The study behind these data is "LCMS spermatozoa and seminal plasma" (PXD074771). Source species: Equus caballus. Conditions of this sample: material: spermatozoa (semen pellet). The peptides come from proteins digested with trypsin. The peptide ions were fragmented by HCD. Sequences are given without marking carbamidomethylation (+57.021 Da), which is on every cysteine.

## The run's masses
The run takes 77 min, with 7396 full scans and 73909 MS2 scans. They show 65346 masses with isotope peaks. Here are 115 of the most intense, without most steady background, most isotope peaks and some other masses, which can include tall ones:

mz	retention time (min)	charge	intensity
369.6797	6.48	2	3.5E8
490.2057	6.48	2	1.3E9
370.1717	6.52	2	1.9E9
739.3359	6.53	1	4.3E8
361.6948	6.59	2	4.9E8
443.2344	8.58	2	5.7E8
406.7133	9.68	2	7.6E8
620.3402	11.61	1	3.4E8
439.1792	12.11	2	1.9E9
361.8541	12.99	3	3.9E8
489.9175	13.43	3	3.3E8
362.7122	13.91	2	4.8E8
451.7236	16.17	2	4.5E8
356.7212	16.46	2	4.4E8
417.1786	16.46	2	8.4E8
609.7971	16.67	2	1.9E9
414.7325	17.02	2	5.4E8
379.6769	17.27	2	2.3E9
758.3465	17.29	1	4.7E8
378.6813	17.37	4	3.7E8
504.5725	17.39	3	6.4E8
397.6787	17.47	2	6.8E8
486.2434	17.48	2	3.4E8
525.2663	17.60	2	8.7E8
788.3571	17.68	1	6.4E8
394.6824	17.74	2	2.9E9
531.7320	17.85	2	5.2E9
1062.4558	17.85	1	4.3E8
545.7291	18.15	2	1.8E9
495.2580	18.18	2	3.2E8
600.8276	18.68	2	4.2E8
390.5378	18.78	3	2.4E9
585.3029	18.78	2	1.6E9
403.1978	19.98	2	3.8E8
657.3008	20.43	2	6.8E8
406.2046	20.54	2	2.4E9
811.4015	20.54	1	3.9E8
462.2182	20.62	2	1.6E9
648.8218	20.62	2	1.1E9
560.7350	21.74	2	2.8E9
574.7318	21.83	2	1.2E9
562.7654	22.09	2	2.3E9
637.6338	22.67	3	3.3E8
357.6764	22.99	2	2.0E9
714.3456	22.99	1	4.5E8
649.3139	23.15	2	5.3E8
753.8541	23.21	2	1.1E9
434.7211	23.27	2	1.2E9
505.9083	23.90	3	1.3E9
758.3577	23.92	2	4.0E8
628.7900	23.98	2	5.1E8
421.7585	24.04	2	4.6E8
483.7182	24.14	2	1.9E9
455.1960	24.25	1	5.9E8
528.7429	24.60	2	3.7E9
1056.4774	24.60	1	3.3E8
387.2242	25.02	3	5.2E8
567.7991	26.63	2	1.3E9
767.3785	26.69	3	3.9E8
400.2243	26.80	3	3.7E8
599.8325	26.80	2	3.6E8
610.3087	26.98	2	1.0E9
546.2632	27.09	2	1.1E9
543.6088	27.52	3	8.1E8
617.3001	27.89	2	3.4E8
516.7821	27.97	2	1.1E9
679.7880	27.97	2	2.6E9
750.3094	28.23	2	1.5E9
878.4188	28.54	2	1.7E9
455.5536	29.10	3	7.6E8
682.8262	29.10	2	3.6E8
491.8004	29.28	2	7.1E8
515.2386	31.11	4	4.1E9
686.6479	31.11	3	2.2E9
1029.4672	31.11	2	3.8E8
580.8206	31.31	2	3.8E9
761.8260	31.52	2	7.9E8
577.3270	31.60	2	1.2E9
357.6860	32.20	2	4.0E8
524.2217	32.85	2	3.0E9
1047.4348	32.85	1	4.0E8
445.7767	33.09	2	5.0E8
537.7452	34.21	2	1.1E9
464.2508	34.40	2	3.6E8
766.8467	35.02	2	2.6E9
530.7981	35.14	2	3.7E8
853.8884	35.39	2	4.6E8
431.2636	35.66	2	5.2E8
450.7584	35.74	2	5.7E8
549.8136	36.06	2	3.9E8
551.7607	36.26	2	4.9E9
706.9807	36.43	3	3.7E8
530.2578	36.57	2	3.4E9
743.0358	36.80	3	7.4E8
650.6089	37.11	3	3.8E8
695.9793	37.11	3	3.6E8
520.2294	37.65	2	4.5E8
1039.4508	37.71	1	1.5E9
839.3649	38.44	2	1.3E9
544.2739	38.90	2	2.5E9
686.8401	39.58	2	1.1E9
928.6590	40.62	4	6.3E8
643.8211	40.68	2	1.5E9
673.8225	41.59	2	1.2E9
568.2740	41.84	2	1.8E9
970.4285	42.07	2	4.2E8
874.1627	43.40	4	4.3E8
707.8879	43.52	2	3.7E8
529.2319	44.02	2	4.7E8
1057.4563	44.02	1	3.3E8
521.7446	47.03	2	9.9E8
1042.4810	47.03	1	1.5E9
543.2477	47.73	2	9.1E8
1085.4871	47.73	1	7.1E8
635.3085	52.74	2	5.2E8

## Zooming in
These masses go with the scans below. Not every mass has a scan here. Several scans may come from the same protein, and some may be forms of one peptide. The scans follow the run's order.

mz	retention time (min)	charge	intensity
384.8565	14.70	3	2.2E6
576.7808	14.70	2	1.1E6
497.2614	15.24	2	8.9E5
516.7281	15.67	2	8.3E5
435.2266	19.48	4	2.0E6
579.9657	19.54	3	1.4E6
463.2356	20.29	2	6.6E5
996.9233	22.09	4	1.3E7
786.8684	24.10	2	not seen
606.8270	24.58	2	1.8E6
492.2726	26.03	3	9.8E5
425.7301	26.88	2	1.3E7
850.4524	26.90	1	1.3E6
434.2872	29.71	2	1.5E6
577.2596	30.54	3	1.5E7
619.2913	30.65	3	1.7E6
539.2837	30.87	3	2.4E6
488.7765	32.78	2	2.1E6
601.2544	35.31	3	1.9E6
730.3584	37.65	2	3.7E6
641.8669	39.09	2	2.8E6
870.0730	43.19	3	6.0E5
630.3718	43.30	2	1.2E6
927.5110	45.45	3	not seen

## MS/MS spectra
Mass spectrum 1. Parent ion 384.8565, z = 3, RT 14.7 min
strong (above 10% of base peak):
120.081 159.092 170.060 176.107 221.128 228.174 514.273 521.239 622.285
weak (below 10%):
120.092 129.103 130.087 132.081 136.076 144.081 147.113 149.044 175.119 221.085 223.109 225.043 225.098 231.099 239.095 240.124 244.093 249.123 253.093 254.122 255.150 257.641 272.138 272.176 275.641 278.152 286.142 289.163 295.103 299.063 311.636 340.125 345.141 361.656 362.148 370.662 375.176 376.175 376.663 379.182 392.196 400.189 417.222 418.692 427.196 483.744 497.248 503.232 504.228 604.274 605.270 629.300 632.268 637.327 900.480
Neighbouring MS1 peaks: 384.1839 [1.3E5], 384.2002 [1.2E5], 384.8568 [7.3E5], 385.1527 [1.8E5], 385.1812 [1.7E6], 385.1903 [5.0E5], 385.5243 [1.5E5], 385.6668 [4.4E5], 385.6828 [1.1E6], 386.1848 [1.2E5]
Top hit: WISHDPQNR
Confidence in the match: 0.99
Runners-up: -
What each peak is: immonium W = 159.092 | y1 = 175.119 | y4-NH3++ = 249.123 | y4++ = 257.641 | y2-NH3 = 272.138 | a2 = 272.176 | y2 = 289.163 | precursor-NH3+++ = 379.182 | y3 = 417.222 | y7-NH3++ = 418.692 | y7++ = 427.196 | y8++ = 483.744 | y4-NH3 = 497.248 | y4 = 514.273 | y5 = 629.300

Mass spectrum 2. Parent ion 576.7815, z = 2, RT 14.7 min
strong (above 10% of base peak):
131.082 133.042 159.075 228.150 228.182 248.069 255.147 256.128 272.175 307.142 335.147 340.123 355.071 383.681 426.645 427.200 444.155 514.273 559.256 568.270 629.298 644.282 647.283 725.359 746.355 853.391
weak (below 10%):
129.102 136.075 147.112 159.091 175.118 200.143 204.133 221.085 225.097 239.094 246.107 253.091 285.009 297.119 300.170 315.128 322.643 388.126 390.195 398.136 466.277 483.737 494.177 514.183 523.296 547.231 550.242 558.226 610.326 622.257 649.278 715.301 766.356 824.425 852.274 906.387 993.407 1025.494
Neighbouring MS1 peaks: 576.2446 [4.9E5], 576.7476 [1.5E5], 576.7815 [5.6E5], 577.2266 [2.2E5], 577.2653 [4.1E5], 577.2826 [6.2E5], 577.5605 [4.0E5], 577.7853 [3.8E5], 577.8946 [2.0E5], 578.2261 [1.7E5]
Same neutral mass as scan 1, at another charge and at about the same time. Recurring here: that scan's y1, y4, y5, y7++ and y8++.
Top hit: WISHDPQNR
Confidence in the match: 0.99
Runners-up: -
What each peak is: immonium W = 159.091 | y1 = 175.118 | a2 = 272.175 | b2 = 300.170 | internal-SHD = 340.123 | y6++ = 383.681 | y7++ = 427.200 | y8++ = 483.737 | y4 = 514.273 | precursor-NH3++ = 568.270 | y5 = 629.298 | y6 = 766.356 | y7 = 853.391
Likely also present: GAGGSVDSGPPPR (2+), giving y4 = 466.277 | y5 = 523.296 | y6 = 610.326 | y7 = 725.359 | y8 = 824.425 | y11 = 1025.494

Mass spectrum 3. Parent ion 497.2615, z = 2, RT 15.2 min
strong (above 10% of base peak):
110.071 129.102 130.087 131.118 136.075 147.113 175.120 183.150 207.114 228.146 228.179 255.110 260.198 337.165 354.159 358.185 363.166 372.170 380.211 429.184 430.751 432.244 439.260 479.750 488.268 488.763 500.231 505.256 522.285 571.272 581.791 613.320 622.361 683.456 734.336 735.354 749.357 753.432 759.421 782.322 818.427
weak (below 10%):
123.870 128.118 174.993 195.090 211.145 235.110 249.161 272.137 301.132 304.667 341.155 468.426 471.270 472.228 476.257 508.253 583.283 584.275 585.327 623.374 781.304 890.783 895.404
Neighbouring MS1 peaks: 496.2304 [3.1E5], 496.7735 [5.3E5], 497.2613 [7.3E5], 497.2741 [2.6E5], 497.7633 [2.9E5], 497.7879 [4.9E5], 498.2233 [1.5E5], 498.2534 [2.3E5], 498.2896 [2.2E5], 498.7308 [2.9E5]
Top hit: AYHGAAYLK
Confidence in the match: 0.99
Runners-up: -
What each peak is: immonium H = 110.071 | y1-H2O = 129.102 | y1-NH3 = 130.087 | immonium Y = 136.075 | y1 = 147.113 | internal-HG = 195.090 | a2 = 207.114 | b2 = 235.110 | y2 = 260.198 | internal-YH = 301.132 | internal-HGAA = 337.165 | b3-H2O = 354.159 | internal-GAAY = 363.166 | b3 = 372.170 | y7++ = 380.211 | b4 = 429.184 | precursor-H2O++ = 488.268 | b5 = 500.231 | b6 = 571.272 | y6 = 622.361 | b7 = 734.336 | y7 = 759.421

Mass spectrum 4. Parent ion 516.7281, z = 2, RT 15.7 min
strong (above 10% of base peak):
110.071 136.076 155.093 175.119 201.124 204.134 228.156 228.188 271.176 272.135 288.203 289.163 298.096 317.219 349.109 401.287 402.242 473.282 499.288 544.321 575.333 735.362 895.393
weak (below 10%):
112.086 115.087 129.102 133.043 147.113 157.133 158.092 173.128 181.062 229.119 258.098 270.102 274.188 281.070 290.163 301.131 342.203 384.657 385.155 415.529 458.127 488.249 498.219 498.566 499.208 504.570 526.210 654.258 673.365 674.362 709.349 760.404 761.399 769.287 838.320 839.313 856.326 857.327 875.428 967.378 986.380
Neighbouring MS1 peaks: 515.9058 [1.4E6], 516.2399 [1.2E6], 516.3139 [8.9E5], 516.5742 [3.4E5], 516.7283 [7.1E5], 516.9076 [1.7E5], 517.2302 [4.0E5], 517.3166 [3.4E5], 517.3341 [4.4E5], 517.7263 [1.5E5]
Top hit: HCCPVGFR
Confidence in the match: 0.98
Runners-up: -
What each peak is: immonium H = 110.071 | immonium R-NH3 = 112.086 | immonium C(cam) = 133.043 | y1-NH3 = 158.092 | y1 = 175.119 | a2 = 270.102 | b2 = 298.096 | b3 = 458.127 | y5 = 575.333 | b5 = 654.258 | y6 = 735.362 | y7 = 895.393
Likely also present: QNYHQDSEAAINR (3+), giving y2 = 289.163 | y4 = 473.282 | y5 = 544.321 | y6 = 673.365 | y8 = 875.428

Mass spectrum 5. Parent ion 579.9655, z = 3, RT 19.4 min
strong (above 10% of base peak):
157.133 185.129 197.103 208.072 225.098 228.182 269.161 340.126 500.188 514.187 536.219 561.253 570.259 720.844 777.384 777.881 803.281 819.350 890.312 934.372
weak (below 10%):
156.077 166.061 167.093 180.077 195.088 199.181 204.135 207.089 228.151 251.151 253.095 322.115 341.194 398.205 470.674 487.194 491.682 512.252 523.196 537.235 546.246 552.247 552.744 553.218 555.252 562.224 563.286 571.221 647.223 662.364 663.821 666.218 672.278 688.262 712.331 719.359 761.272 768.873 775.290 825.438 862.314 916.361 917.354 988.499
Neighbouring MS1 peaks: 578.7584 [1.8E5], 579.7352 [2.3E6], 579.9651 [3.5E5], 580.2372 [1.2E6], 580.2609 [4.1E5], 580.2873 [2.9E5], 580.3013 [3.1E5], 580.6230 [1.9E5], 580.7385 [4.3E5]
Top hit: ALLNNSHYYHLAHGK
Confidence in the match: 0.99
Runners-up: -
What each peak is: a2 = 157.133 | b2 = 185.129 | y2 = 204.135 | y3 = 341.194 | y9++ = 563.286 | y12-NH3++ = 712.331 | y12++ = 720.844 | y13-NH3++ = 768.873 | y13++ = 777.384 | y13++ 13C = 777.881 | y7 = 825.438 | y8 = 988.499
Likely also present: SHDFCNEHL (2+), giving b2 = 225.098 | y2 = 269.161 | b3 = 340.126 | y3 = 398.205 | b4 = 487.194 | b5 = 647.223 | y5 = 672.278 | b6 = 761.272 | y6 = 819.350 | b7 = 890.312 | y7 = 934.372

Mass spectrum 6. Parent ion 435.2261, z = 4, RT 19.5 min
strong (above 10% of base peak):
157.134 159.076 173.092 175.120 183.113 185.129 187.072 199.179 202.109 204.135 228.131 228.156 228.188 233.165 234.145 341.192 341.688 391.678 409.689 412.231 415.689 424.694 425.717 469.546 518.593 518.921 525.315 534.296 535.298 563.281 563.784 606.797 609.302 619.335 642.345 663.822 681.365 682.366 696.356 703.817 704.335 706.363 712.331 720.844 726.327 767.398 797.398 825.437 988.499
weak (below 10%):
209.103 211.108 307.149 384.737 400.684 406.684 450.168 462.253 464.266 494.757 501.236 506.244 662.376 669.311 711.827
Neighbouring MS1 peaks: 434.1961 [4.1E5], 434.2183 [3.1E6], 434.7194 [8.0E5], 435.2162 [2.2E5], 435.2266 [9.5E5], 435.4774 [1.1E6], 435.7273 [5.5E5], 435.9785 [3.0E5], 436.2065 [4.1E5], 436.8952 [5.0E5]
Same neutral mass as scan 5, in a different charge state and at about the same time. Shared peaks include scan 5's b2, y2, y3, y7, y8, y9++ and y12++.
Top hit: ALLNNSHYYHLAHGK
Confidence in the match: 0.99
Runners-up: -
What each peak is: a2 = 157.134 | b2 = 185.129 | y2 = 204.135 | y3 = 341.192 | y4 = 412.231 | y8++ = 494.757 | y13+++ = 518.593 | y5 = 525.315 | y9++ = 563.281 | y9++ 13C = 563.784 | y10++ = 606.797 | y6 = 662.376 | y12-NH3++ = 712.331 | y12++ = 720.844 | y7 = 825.437 | y8 = 988.499

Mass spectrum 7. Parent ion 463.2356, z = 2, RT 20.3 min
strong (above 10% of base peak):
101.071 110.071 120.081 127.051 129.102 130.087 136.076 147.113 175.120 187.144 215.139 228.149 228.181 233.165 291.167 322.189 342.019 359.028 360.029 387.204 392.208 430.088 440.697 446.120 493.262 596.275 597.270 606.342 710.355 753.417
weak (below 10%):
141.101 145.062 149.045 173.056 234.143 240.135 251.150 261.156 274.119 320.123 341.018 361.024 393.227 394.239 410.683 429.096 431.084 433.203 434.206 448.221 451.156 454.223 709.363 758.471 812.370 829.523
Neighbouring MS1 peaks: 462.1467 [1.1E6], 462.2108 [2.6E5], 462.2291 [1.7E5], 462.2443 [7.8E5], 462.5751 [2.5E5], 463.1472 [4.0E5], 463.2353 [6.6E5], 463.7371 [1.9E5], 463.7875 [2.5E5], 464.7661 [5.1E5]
Top hit: GDFITTGSK
Confidence in the match: 0.99
Runners-up: -
What each peak is: immonium F = 120.081 | y1-H2O = 129.102 | y1-NH3 = 130.087 | a2 = 145.062 | y1 = 147.113 | b2 = 173.056 | y2 = 234.143 | y3 = 291.167 | b3 = 320.123 | y4 = 392.208 | b4 = 433.203 | precursor-H2O++ = 454.223 | y5 = 493.262 | y6 = 606.342 | y7 = 753.417

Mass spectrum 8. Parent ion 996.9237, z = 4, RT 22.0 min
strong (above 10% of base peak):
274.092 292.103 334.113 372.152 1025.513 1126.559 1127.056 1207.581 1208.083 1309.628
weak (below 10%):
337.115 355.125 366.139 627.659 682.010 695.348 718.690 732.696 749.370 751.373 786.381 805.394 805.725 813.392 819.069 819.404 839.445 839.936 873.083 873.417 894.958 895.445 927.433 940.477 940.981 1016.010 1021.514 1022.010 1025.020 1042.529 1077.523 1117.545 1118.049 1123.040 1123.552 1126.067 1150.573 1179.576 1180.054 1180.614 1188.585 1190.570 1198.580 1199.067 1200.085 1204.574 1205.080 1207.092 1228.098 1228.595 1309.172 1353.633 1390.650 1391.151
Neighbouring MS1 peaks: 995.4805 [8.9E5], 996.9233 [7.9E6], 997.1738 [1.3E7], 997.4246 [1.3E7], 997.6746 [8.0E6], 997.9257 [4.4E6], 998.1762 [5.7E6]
Top hit: unknown

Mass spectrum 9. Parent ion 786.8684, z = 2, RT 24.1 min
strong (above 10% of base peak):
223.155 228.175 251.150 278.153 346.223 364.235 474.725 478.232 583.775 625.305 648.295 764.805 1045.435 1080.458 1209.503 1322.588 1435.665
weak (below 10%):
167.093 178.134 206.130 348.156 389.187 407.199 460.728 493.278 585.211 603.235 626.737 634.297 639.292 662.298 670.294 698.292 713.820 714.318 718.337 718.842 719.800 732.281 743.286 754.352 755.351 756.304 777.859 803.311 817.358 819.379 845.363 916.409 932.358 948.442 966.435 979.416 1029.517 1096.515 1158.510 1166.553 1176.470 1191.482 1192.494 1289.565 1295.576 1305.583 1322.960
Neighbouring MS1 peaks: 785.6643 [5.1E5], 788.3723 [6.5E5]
Top hit: unknown

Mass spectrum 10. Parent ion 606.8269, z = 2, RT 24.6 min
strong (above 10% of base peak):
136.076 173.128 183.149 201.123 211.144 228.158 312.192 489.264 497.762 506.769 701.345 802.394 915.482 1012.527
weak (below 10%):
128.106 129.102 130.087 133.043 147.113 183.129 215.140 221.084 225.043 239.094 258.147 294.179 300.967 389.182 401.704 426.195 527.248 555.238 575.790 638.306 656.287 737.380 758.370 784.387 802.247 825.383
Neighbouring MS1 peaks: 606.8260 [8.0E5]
Top hit: TVPITPDNVEK
Confidence in the match: 0.99
Runners-up: -
What each peak is: y1-H2O = 129.102 | y1-NH3 = 130.087 | y1 = 147.113 | a2 = 173.128 | internal-PI-CO = 183.149 | b2 = 201.123 | internal-PI = 211.144 | internal-IT = 215.140 | y2-H2O = 258.147 | internal-PIT-H2O = 294.179 | internal-PIT = 312.192 | y7++ = 401.704 | y4 = 489.264 | y9-H2O++ = 497.762 | y9++ = 506.769 | internal-PDNVE = 555.238 | y6 = 701.345 | y7-H2O = 784.387 | y7 = 802.394 | y8 = 915.482 | y9 = 1012.527

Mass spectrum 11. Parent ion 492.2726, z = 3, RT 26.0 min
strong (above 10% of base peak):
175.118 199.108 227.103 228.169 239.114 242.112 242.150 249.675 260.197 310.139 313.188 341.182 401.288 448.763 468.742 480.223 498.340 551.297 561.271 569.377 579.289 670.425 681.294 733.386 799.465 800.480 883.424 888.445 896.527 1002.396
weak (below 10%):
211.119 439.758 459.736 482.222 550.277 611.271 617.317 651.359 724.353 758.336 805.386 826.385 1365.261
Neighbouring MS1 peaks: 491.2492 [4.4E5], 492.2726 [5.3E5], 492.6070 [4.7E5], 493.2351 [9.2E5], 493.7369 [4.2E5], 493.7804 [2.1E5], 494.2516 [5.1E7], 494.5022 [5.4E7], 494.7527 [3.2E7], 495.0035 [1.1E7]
Top hit: THPSGVPETAPLIR
Confidence in the match: 0.99
Runners-up: -
What each peak is: y1 = 175.118 | internal-PE-CO = 199.108 | a2 = 211.119 | internal-PE = 227.103 | b2 = 239.114 | internal-PSG = 242.112 | y4++ = 249.675 | internal-PSGV = 341.182 | y3 = 401.288 | y8-H2O++ = 439.758 | y8++ = 448.763 | b5 = 480.223 | y4 = 498.340 | a6 = 551.297 | b6-H2O = 561.271 | y5 = 569.377 | b6 = 579.289 | y6 = 670.425 | y7 = 799.465 | b8 = 805.386 | y8 = 896.527

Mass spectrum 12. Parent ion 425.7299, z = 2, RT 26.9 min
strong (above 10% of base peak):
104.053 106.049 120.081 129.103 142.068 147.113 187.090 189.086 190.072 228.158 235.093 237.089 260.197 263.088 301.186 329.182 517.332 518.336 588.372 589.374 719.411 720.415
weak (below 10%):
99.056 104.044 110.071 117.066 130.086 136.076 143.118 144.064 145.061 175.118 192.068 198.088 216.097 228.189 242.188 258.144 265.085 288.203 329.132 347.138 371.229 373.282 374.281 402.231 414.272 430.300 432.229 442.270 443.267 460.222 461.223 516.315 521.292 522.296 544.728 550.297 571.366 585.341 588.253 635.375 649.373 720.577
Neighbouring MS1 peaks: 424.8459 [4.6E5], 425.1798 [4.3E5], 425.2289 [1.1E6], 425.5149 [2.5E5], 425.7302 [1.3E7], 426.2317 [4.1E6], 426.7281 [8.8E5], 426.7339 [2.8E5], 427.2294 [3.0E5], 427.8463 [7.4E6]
Top hit: MMASGILK
Confidence in the match: 0.99
Runners-up: -
What each peak is: immonium M = 104.053 | y1-H2O = 129.103 | y1-NH3 = 130.086 | y1 = 147.113 | internal-ASG-H2O = 198.088 | internal-ASG = 216.097 | a2 = 235.093 | y2-H2O = 242.188 | internal-SGI = 258.144 | y2 = 260.197 | b2 = 263.088 | internal-ASGI = 329.182 | internal-MASG = 347.138 | internal-SGIL = 371.229 | y3 = 373.282 | y4 = 430.300 | y5 = 517.332 | y6 = 588.372 | y7 = 719.411

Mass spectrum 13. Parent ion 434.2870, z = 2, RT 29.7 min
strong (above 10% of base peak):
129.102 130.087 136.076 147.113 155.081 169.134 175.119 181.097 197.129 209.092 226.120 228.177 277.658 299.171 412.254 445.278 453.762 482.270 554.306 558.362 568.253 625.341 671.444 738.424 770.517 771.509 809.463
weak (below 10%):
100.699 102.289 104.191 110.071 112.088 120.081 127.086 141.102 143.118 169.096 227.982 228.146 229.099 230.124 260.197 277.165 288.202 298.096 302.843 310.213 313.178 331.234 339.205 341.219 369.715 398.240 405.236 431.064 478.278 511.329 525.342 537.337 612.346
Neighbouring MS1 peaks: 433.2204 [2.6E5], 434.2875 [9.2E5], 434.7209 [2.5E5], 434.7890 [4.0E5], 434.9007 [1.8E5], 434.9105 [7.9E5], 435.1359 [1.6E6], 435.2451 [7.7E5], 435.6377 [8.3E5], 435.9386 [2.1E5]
Top hit: PVIINALK
Confidence in the match: 0.99
Runners-up: -
What each peak is: y1-H2O = 129.102 | y1-NH3 = 130.087 | y1 = 147.113 | a2 = 169.134 | b2 = 197.129 | y2 = 260.197 | internal-INA = 299.171 | b3 = 310.213 | y3 = 331.234 | internal-IIN = 341.219 | internal-IINA = 412.254 | y4 = 445.278 | b5 = 537.337 | y5 = 558.362 | y6 = 671.444 | y7 = 770.517

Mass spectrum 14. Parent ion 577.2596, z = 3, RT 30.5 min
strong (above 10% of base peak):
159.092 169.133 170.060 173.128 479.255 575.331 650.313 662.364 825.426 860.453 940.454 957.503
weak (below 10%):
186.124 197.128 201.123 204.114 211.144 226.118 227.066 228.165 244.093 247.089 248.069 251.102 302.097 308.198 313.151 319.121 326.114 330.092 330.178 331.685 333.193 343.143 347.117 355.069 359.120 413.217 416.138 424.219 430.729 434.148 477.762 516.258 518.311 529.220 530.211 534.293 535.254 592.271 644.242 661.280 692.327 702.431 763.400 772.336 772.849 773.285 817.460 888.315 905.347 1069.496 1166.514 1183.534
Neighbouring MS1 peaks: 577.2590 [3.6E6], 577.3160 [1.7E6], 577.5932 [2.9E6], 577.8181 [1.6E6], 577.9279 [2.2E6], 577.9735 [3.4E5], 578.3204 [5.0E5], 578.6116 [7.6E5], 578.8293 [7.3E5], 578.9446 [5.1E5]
Top hit: DSEEISEDTLMFWK
Confidence in the match: 0.90
Runners-up: -
What each peak is: immonium W = 159.092 | y2 = 333.193 | y6++ = 413.217 | y8++ = 535.254 | b6 = 661.280 | y6 = 825.426 | b8 = 905.347 | y7 = 940.454 | y8 = 1069.496

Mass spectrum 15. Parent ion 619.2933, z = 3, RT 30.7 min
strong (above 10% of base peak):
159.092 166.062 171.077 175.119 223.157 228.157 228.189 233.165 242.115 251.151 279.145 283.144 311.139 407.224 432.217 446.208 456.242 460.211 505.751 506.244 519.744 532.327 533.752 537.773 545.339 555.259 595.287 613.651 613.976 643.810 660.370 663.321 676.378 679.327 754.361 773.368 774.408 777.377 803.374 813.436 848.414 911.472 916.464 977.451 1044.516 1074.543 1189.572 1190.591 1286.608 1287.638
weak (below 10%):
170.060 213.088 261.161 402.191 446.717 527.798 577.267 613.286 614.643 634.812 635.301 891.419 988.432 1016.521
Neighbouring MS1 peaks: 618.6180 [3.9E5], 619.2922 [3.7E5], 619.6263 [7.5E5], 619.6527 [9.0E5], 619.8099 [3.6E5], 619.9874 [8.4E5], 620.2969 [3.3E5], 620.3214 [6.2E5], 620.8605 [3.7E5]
Top hit: YFSTAPDYHNDVTGIR
Confidence in the match: 0.99
Runners-up: -
What each peak is: y1 = 175.119 | internal-PD = 213.088 | a2 = 283.144 | b2 = 311.139 | y8++ = 456.242 | y9++ = 537.773 | y5 = 545.339 | y10++ = 595.287 | precursor-H2O+++ = 613.286 | y11-H2O++ = 634.812 | y11-NH3++ = 635.301 | y11++ = 643.810 | y6 = 660.370 | y12++ = 679.327 | y14++ = 773.368 | y7 = 774.408 | y8 = 911.472 | y9 = 1074.543 | y10 = 1189.572 | y11 = 1286.608
Likely also present: LRGETMDLQHGSPFLR (3+), giving y4 = 532.327 | y6 = 676.378 | b7 = 803.374 | y7 = 813.436 | b9 = 1044.516

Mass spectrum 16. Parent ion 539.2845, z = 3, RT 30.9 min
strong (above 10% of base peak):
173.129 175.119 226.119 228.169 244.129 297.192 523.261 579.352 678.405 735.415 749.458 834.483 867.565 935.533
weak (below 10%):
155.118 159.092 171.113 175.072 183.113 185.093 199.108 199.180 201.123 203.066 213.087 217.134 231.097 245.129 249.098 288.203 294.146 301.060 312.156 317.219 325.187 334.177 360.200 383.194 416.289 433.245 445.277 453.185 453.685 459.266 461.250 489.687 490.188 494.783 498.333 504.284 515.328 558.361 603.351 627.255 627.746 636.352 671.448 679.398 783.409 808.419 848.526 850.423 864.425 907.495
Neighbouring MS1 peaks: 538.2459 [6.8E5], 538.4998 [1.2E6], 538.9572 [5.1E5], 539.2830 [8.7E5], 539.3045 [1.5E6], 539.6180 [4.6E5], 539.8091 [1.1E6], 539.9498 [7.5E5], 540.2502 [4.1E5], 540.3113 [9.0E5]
Against scan 13, this peptide measures about 748.27 Da heavier. The peaks in common include scan 13's y4, y5 and y6.
Top hit: DSEECKPVIINALK
Confidence in the match: 0.90
Runners-up: -
What each peak is: a2 = 175.072 | b2 = 203.066 | y4 = 445.277 | y9++ = 498.333 | y5 = 558.361 | y6 = 671.448 | precursor++ = 808.419 | y8 = 867.565
Likely also present: AATVGYNILR (2+), giving y1 = 175.119 | b3 = 244.129 | y2 = 288.203 | y4 = 515.328 | y6 = 735.415 | y7 = 834.483 | y8 = 935.533

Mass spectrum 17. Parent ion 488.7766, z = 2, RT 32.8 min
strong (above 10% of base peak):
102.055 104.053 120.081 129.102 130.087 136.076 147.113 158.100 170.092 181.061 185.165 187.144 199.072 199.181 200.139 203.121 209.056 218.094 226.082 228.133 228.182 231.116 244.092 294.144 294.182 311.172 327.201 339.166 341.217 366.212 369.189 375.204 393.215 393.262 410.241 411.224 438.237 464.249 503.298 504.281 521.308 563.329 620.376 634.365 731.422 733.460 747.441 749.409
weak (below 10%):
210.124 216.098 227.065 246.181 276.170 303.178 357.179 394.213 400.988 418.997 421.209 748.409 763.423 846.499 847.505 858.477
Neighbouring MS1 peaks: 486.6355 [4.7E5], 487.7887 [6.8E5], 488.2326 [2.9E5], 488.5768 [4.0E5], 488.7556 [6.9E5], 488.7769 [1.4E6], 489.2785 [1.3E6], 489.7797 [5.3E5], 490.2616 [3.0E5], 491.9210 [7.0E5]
Top hit: ENLVQVFK
Confidence in the match: 0.99
Runners-up: -
What each peak is: a1 = 102.055 | immonium F = 120.081 | y1-H2O = 129.102 | y1-NH3 = 130.087 | y1 = 147.113 | internal-NL-CO = 200.139 | a2 = 216.098 | b2-H2O = 226.082 | b2-NH3 = 227.065 | internal-NL = 228.133 | b2 = 244.092 | y2-H2O = 276.170 | y2 = 294.182 | internal-NLV = 327.201 | b3-H2O = 339.166 | internal-LVQ = 341.217 | b3 = 357.179 | internal-QVF = 375.204 | b4-H2O = 438.237 | y4-H2O = 503.298 | y4-NH3 = 504.281 | y4 = 521.308 | y5 = 620.376 | y6 = 733.460 | y7 = 847.505
Likely also present: NMPAFLAGR (2+), giving y3 = 303.178 | y5 = 563.329 | y6 = 634.365 | y7 = 731.422

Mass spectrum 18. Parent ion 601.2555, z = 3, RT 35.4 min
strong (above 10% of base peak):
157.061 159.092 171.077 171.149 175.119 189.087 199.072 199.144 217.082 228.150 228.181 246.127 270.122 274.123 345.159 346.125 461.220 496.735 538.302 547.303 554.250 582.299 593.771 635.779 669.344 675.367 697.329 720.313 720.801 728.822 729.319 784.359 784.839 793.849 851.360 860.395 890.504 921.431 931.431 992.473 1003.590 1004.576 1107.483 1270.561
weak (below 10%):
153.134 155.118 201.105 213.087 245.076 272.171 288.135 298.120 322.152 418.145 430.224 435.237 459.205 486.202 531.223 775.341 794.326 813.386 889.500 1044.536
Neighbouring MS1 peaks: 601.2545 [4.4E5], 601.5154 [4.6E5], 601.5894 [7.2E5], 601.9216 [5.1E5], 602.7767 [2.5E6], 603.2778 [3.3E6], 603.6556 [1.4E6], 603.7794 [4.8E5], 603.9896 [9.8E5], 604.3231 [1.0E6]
Top hit: TDEWYDAHDMSIYR
Confidence in the match: 0.99
Runners-up: -
What each peak is: immonium W = 159.092 | y1 = 175.119 | a2 = 189.087 | b2-H2O = 199.072 | b2 = 217.082 | b3 = 346.125 | y7++ = 461.220 | y8++ = 496.735 | y4 = 538.302 | y9++ = 554.250 | y10++ = 635.779 | y5 = 669.344 | y11-NH3++ = 720.313 | y11++ = 728.822 | y11++ 13C = 729.319 | y6 = 784.359 | y12-NH3++ = 784.839 | y7 = 921.431 | y8 = 992.473 | y9 = 1107.483 | y10 = 1270.561

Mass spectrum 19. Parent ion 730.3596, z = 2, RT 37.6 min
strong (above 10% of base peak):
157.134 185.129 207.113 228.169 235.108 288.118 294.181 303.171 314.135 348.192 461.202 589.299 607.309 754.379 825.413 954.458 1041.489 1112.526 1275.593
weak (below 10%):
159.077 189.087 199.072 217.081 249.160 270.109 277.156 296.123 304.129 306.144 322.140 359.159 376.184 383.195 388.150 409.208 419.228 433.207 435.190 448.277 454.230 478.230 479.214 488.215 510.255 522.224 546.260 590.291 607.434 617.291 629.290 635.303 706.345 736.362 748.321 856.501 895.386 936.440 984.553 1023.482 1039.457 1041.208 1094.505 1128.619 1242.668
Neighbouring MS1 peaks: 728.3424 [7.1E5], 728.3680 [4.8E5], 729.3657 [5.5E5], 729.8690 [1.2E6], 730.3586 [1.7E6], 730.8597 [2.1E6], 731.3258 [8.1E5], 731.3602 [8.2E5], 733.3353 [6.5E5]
Top hit: ALYASEAFPTDFK
Confidence in the match: 0.99
Runners-up: -
What each peak is: a2 = 157.134 | internal-AS = 159.077 | b2 = 185.129 | internal-SE-CO = 189.087 | internal-SE-H2O = 199.072 | internal-YA-CO = 207.113 | internal-SE = 217.081 | internal-YA = 235.108 | internal-ASE-H2O = 270.109 | y2-NH3 = 277.156 | internal-ASE = 288.118 | y2 = 294.181 | internal-PTD-H2O = 296.123 | internal-YAS-H2O = 304.129 | internal-PTD = 314.135 | internal-YAS = 322.140 | b3 = 348.192 | internal-ASEA = 359.159 | y3 = 409.208 | b4 = 419.228 | internal-SEAF = 435.190 | internal-FPTD = 461.202 | y4 = 510.255 | y5-H2O = 589.299 | y5 = 607.309 | b6-H2O = 617.291 | y11-H2O++ = 629.290 | b6 = 635.303 | b7 = 706.345 | y6-H2O = 736.362 | y6 = 754.379 | y7 = 825.413 | y8-H2O = 936.440 | y8 = 954.458 | y9-H2O = 1023.482 | y9 = 1041.489 | y10 = 1112.526 | y11 = 1275.593

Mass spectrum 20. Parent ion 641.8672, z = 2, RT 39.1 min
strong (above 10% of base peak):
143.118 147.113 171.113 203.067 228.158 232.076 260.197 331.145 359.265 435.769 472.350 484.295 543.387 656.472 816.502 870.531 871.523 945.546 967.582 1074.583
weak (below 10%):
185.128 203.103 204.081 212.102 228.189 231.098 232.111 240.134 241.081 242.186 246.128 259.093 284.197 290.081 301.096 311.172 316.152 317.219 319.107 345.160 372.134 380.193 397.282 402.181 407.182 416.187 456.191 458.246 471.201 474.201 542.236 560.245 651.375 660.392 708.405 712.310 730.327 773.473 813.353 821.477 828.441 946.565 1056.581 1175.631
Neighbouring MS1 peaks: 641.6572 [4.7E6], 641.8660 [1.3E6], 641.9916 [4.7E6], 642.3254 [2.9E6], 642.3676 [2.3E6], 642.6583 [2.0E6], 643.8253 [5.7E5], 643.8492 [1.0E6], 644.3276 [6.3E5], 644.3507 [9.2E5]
Top hit: SDLPPLTLEGIK
Confidence in the match: 0.99
Runners-up: -
What each peak is: internal-GI-CO = 143.118 | y1 = 147.113 | internal-GI = 171.113 | b2 = 203.067 | y2-H2O = 242.186 | y2 = 260.197 | b3 = 316.152 | y3 = 317.219 | y8++ = 435.769 | y9++ = 484.295 | internal-PPLTLE = 651.375 | y6 = 660.392 | y7 = 773.473 | y8 = 870.531 | y9 = 967.582

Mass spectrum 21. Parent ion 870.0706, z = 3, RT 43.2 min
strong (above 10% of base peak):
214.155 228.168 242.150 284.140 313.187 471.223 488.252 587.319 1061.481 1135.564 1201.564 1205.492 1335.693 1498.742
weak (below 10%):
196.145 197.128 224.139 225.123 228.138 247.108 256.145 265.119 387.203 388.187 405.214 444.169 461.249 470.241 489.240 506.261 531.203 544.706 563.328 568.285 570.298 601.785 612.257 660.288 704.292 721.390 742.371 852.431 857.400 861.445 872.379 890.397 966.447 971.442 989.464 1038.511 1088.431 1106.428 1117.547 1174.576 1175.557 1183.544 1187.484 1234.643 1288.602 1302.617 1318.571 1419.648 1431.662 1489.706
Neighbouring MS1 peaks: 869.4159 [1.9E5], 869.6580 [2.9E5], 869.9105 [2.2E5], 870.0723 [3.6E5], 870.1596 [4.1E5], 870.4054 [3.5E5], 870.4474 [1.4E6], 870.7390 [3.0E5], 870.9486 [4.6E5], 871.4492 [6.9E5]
Top hit: IQAIDATDSCIMNIGFDHMEGLR isolated at M+1
Confidence in the match: 0.90
Runners-up: -
What each peak is: a2 = 214.155 | b2-H2O = 224.139 | b2-NH3 = 225.123 | b2 = 242.150 | b3 = 313.187 | internal-FDHM = 531.203 | y6 = 742.371 | y7 = 857.400 | y15++ = 890.397 | y9 = 1061.481 | y10 = 1174.576 | y21++ = 1183.544 | y11 = 1288.602 | y12 = 1419.648

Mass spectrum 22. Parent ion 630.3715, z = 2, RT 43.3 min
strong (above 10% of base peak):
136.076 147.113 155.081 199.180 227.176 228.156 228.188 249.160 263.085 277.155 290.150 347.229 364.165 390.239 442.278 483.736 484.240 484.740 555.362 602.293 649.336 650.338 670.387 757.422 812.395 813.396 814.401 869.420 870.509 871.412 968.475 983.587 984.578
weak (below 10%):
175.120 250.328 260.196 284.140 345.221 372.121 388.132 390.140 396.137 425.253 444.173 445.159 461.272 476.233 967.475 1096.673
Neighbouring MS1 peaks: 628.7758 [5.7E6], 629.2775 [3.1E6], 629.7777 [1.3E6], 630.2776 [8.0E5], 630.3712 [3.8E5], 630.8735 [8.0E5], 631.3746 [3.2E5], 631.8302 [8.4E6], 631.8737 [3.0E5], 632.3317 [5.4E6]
Top hit: YLLLSDLPGIR
Confidence in the match: 0.99
Runners-up: -
What each peak is: immonium Y = 136.076 | internal-PG = 155.081 | y1 = 175.120 | internal-LL-CO = 199.180 | internal-LL = 227.176 | a2 = 249.160 | b2 = 277.155 | y3 = 345.221 | b3 = 390.239 | y4-NH3 = 425.253 | y4 = 442.278 | y5 = 555.362 | y6 = 670.387 | y7 = 757.422 | y8 = 870.509 | y9 = 983.587 | y10 = 1096.673

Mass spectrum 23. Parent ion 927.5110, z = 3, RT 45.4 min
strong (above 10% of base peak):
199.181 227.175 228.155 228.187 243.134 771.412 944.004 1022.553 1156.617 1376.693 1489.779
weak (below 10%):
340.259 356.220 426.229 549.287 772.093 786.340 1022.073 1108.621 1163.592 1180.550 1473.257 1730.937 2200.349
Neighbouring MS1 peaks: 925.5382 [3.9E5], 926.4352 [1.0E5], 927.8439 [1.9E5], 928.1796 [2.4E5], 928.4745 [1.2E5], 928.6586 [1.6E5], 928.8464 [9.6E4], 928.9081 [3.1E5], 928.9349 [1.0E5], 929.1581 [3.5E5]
Top hit: LLIEPTAGVGVAAVLSQHFQTVSSEVK
Confidence in the match: 0.90
Runners-up: -
What each peak is: a2 = 199.181 | b2 = 227.175 | b3 = 340.259 | internal-LIE = 356.220 | y5 = 549.287 | y18++ = 944.004 | y23++ = 1156.617 | y12 = 1376.693 | y13 = 1489.779 | y16 = 1730.937

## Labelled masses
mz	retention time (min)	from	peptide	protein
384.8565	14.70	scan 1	WISHDPQNR	KLHL10
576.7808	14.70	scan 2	WISHDPQNR	KLHL10
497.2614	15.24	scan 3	AYHGAAYLK	KLHL10
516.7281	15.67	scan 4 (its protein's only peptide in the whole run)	HCCPVGFR	GRN (rests on one peptide)
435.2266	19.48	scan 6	ALLNNSHYYHLAHGK	DLD
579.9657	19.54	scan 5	ALLNNSHYYHLAHGK	DLD
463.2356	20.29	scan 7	GDFITTGSK	AGK
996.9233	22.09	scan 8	unlabelled	-
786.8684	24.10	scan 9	unlabelled	-
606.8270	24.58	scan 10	TVPITPDNVEK	KLHL10
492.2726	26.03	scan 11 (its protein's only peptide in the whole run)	THPSGVPETAPLIR	ROS1 (rests on one peptide)
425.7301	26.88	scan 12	MMASGILK	adenosylhomocysteinase (A0A3Q2HUY8)
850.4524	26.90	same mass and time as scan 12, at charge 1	MMASGILK	adenosylhomocysteinase (A0A3Q2HUY8)
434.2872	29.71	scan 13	PVIINALK	KLHL10
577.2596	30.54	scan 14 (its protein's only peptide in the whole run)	DSEEISEDTLMFWK	GMEB1 (rests on one peptide)
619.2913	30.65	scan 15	YFSTAPDYHNDVTGIR	Jacalin-type lectin domain-containing protein (A0A3Q2I8J7)
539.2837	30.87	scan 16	DSEECKPVIINALK	KLHL10
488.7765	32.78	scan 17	ENLVQVFK	DMAC2L
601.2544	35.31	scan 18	TDEWYDAHDMSIYR	KLHL10
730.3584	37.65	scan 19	ALYASEAFPTDFK	SERPINA3
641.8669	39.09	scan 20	SDLPPLTLEGIK	NDUFAB1
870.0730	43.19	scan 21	IQAIDATDSCIMNIGFDHMEGLR isolated at M+1	DMAC2L
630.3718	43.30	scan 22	YLLLSDLPGIR	DMAC2L
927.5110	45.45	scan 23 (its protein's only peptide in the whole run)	LLIEPTAGVGVAAVLSQHFQTVSSEVK	SRR (rests on one peptide)

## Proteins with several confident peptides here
- Scans 1, 2, 3, 10, 13, 16 and 18: 6 peptides of Kelch-like protein 10 (KLHL10, A0A9L0SW54). These scans cover residues 101-111, 210-218, 251-264, 330-338 and 551-564 of its 608 residues.
- Scans 17, 21 and 22: 3 peptides of Distal membrane arm assembly component 2 like (DMAC2L, A0A9L0S894). These scans cover residues 211-233, 291-301 and 304-311 of its 324 residues.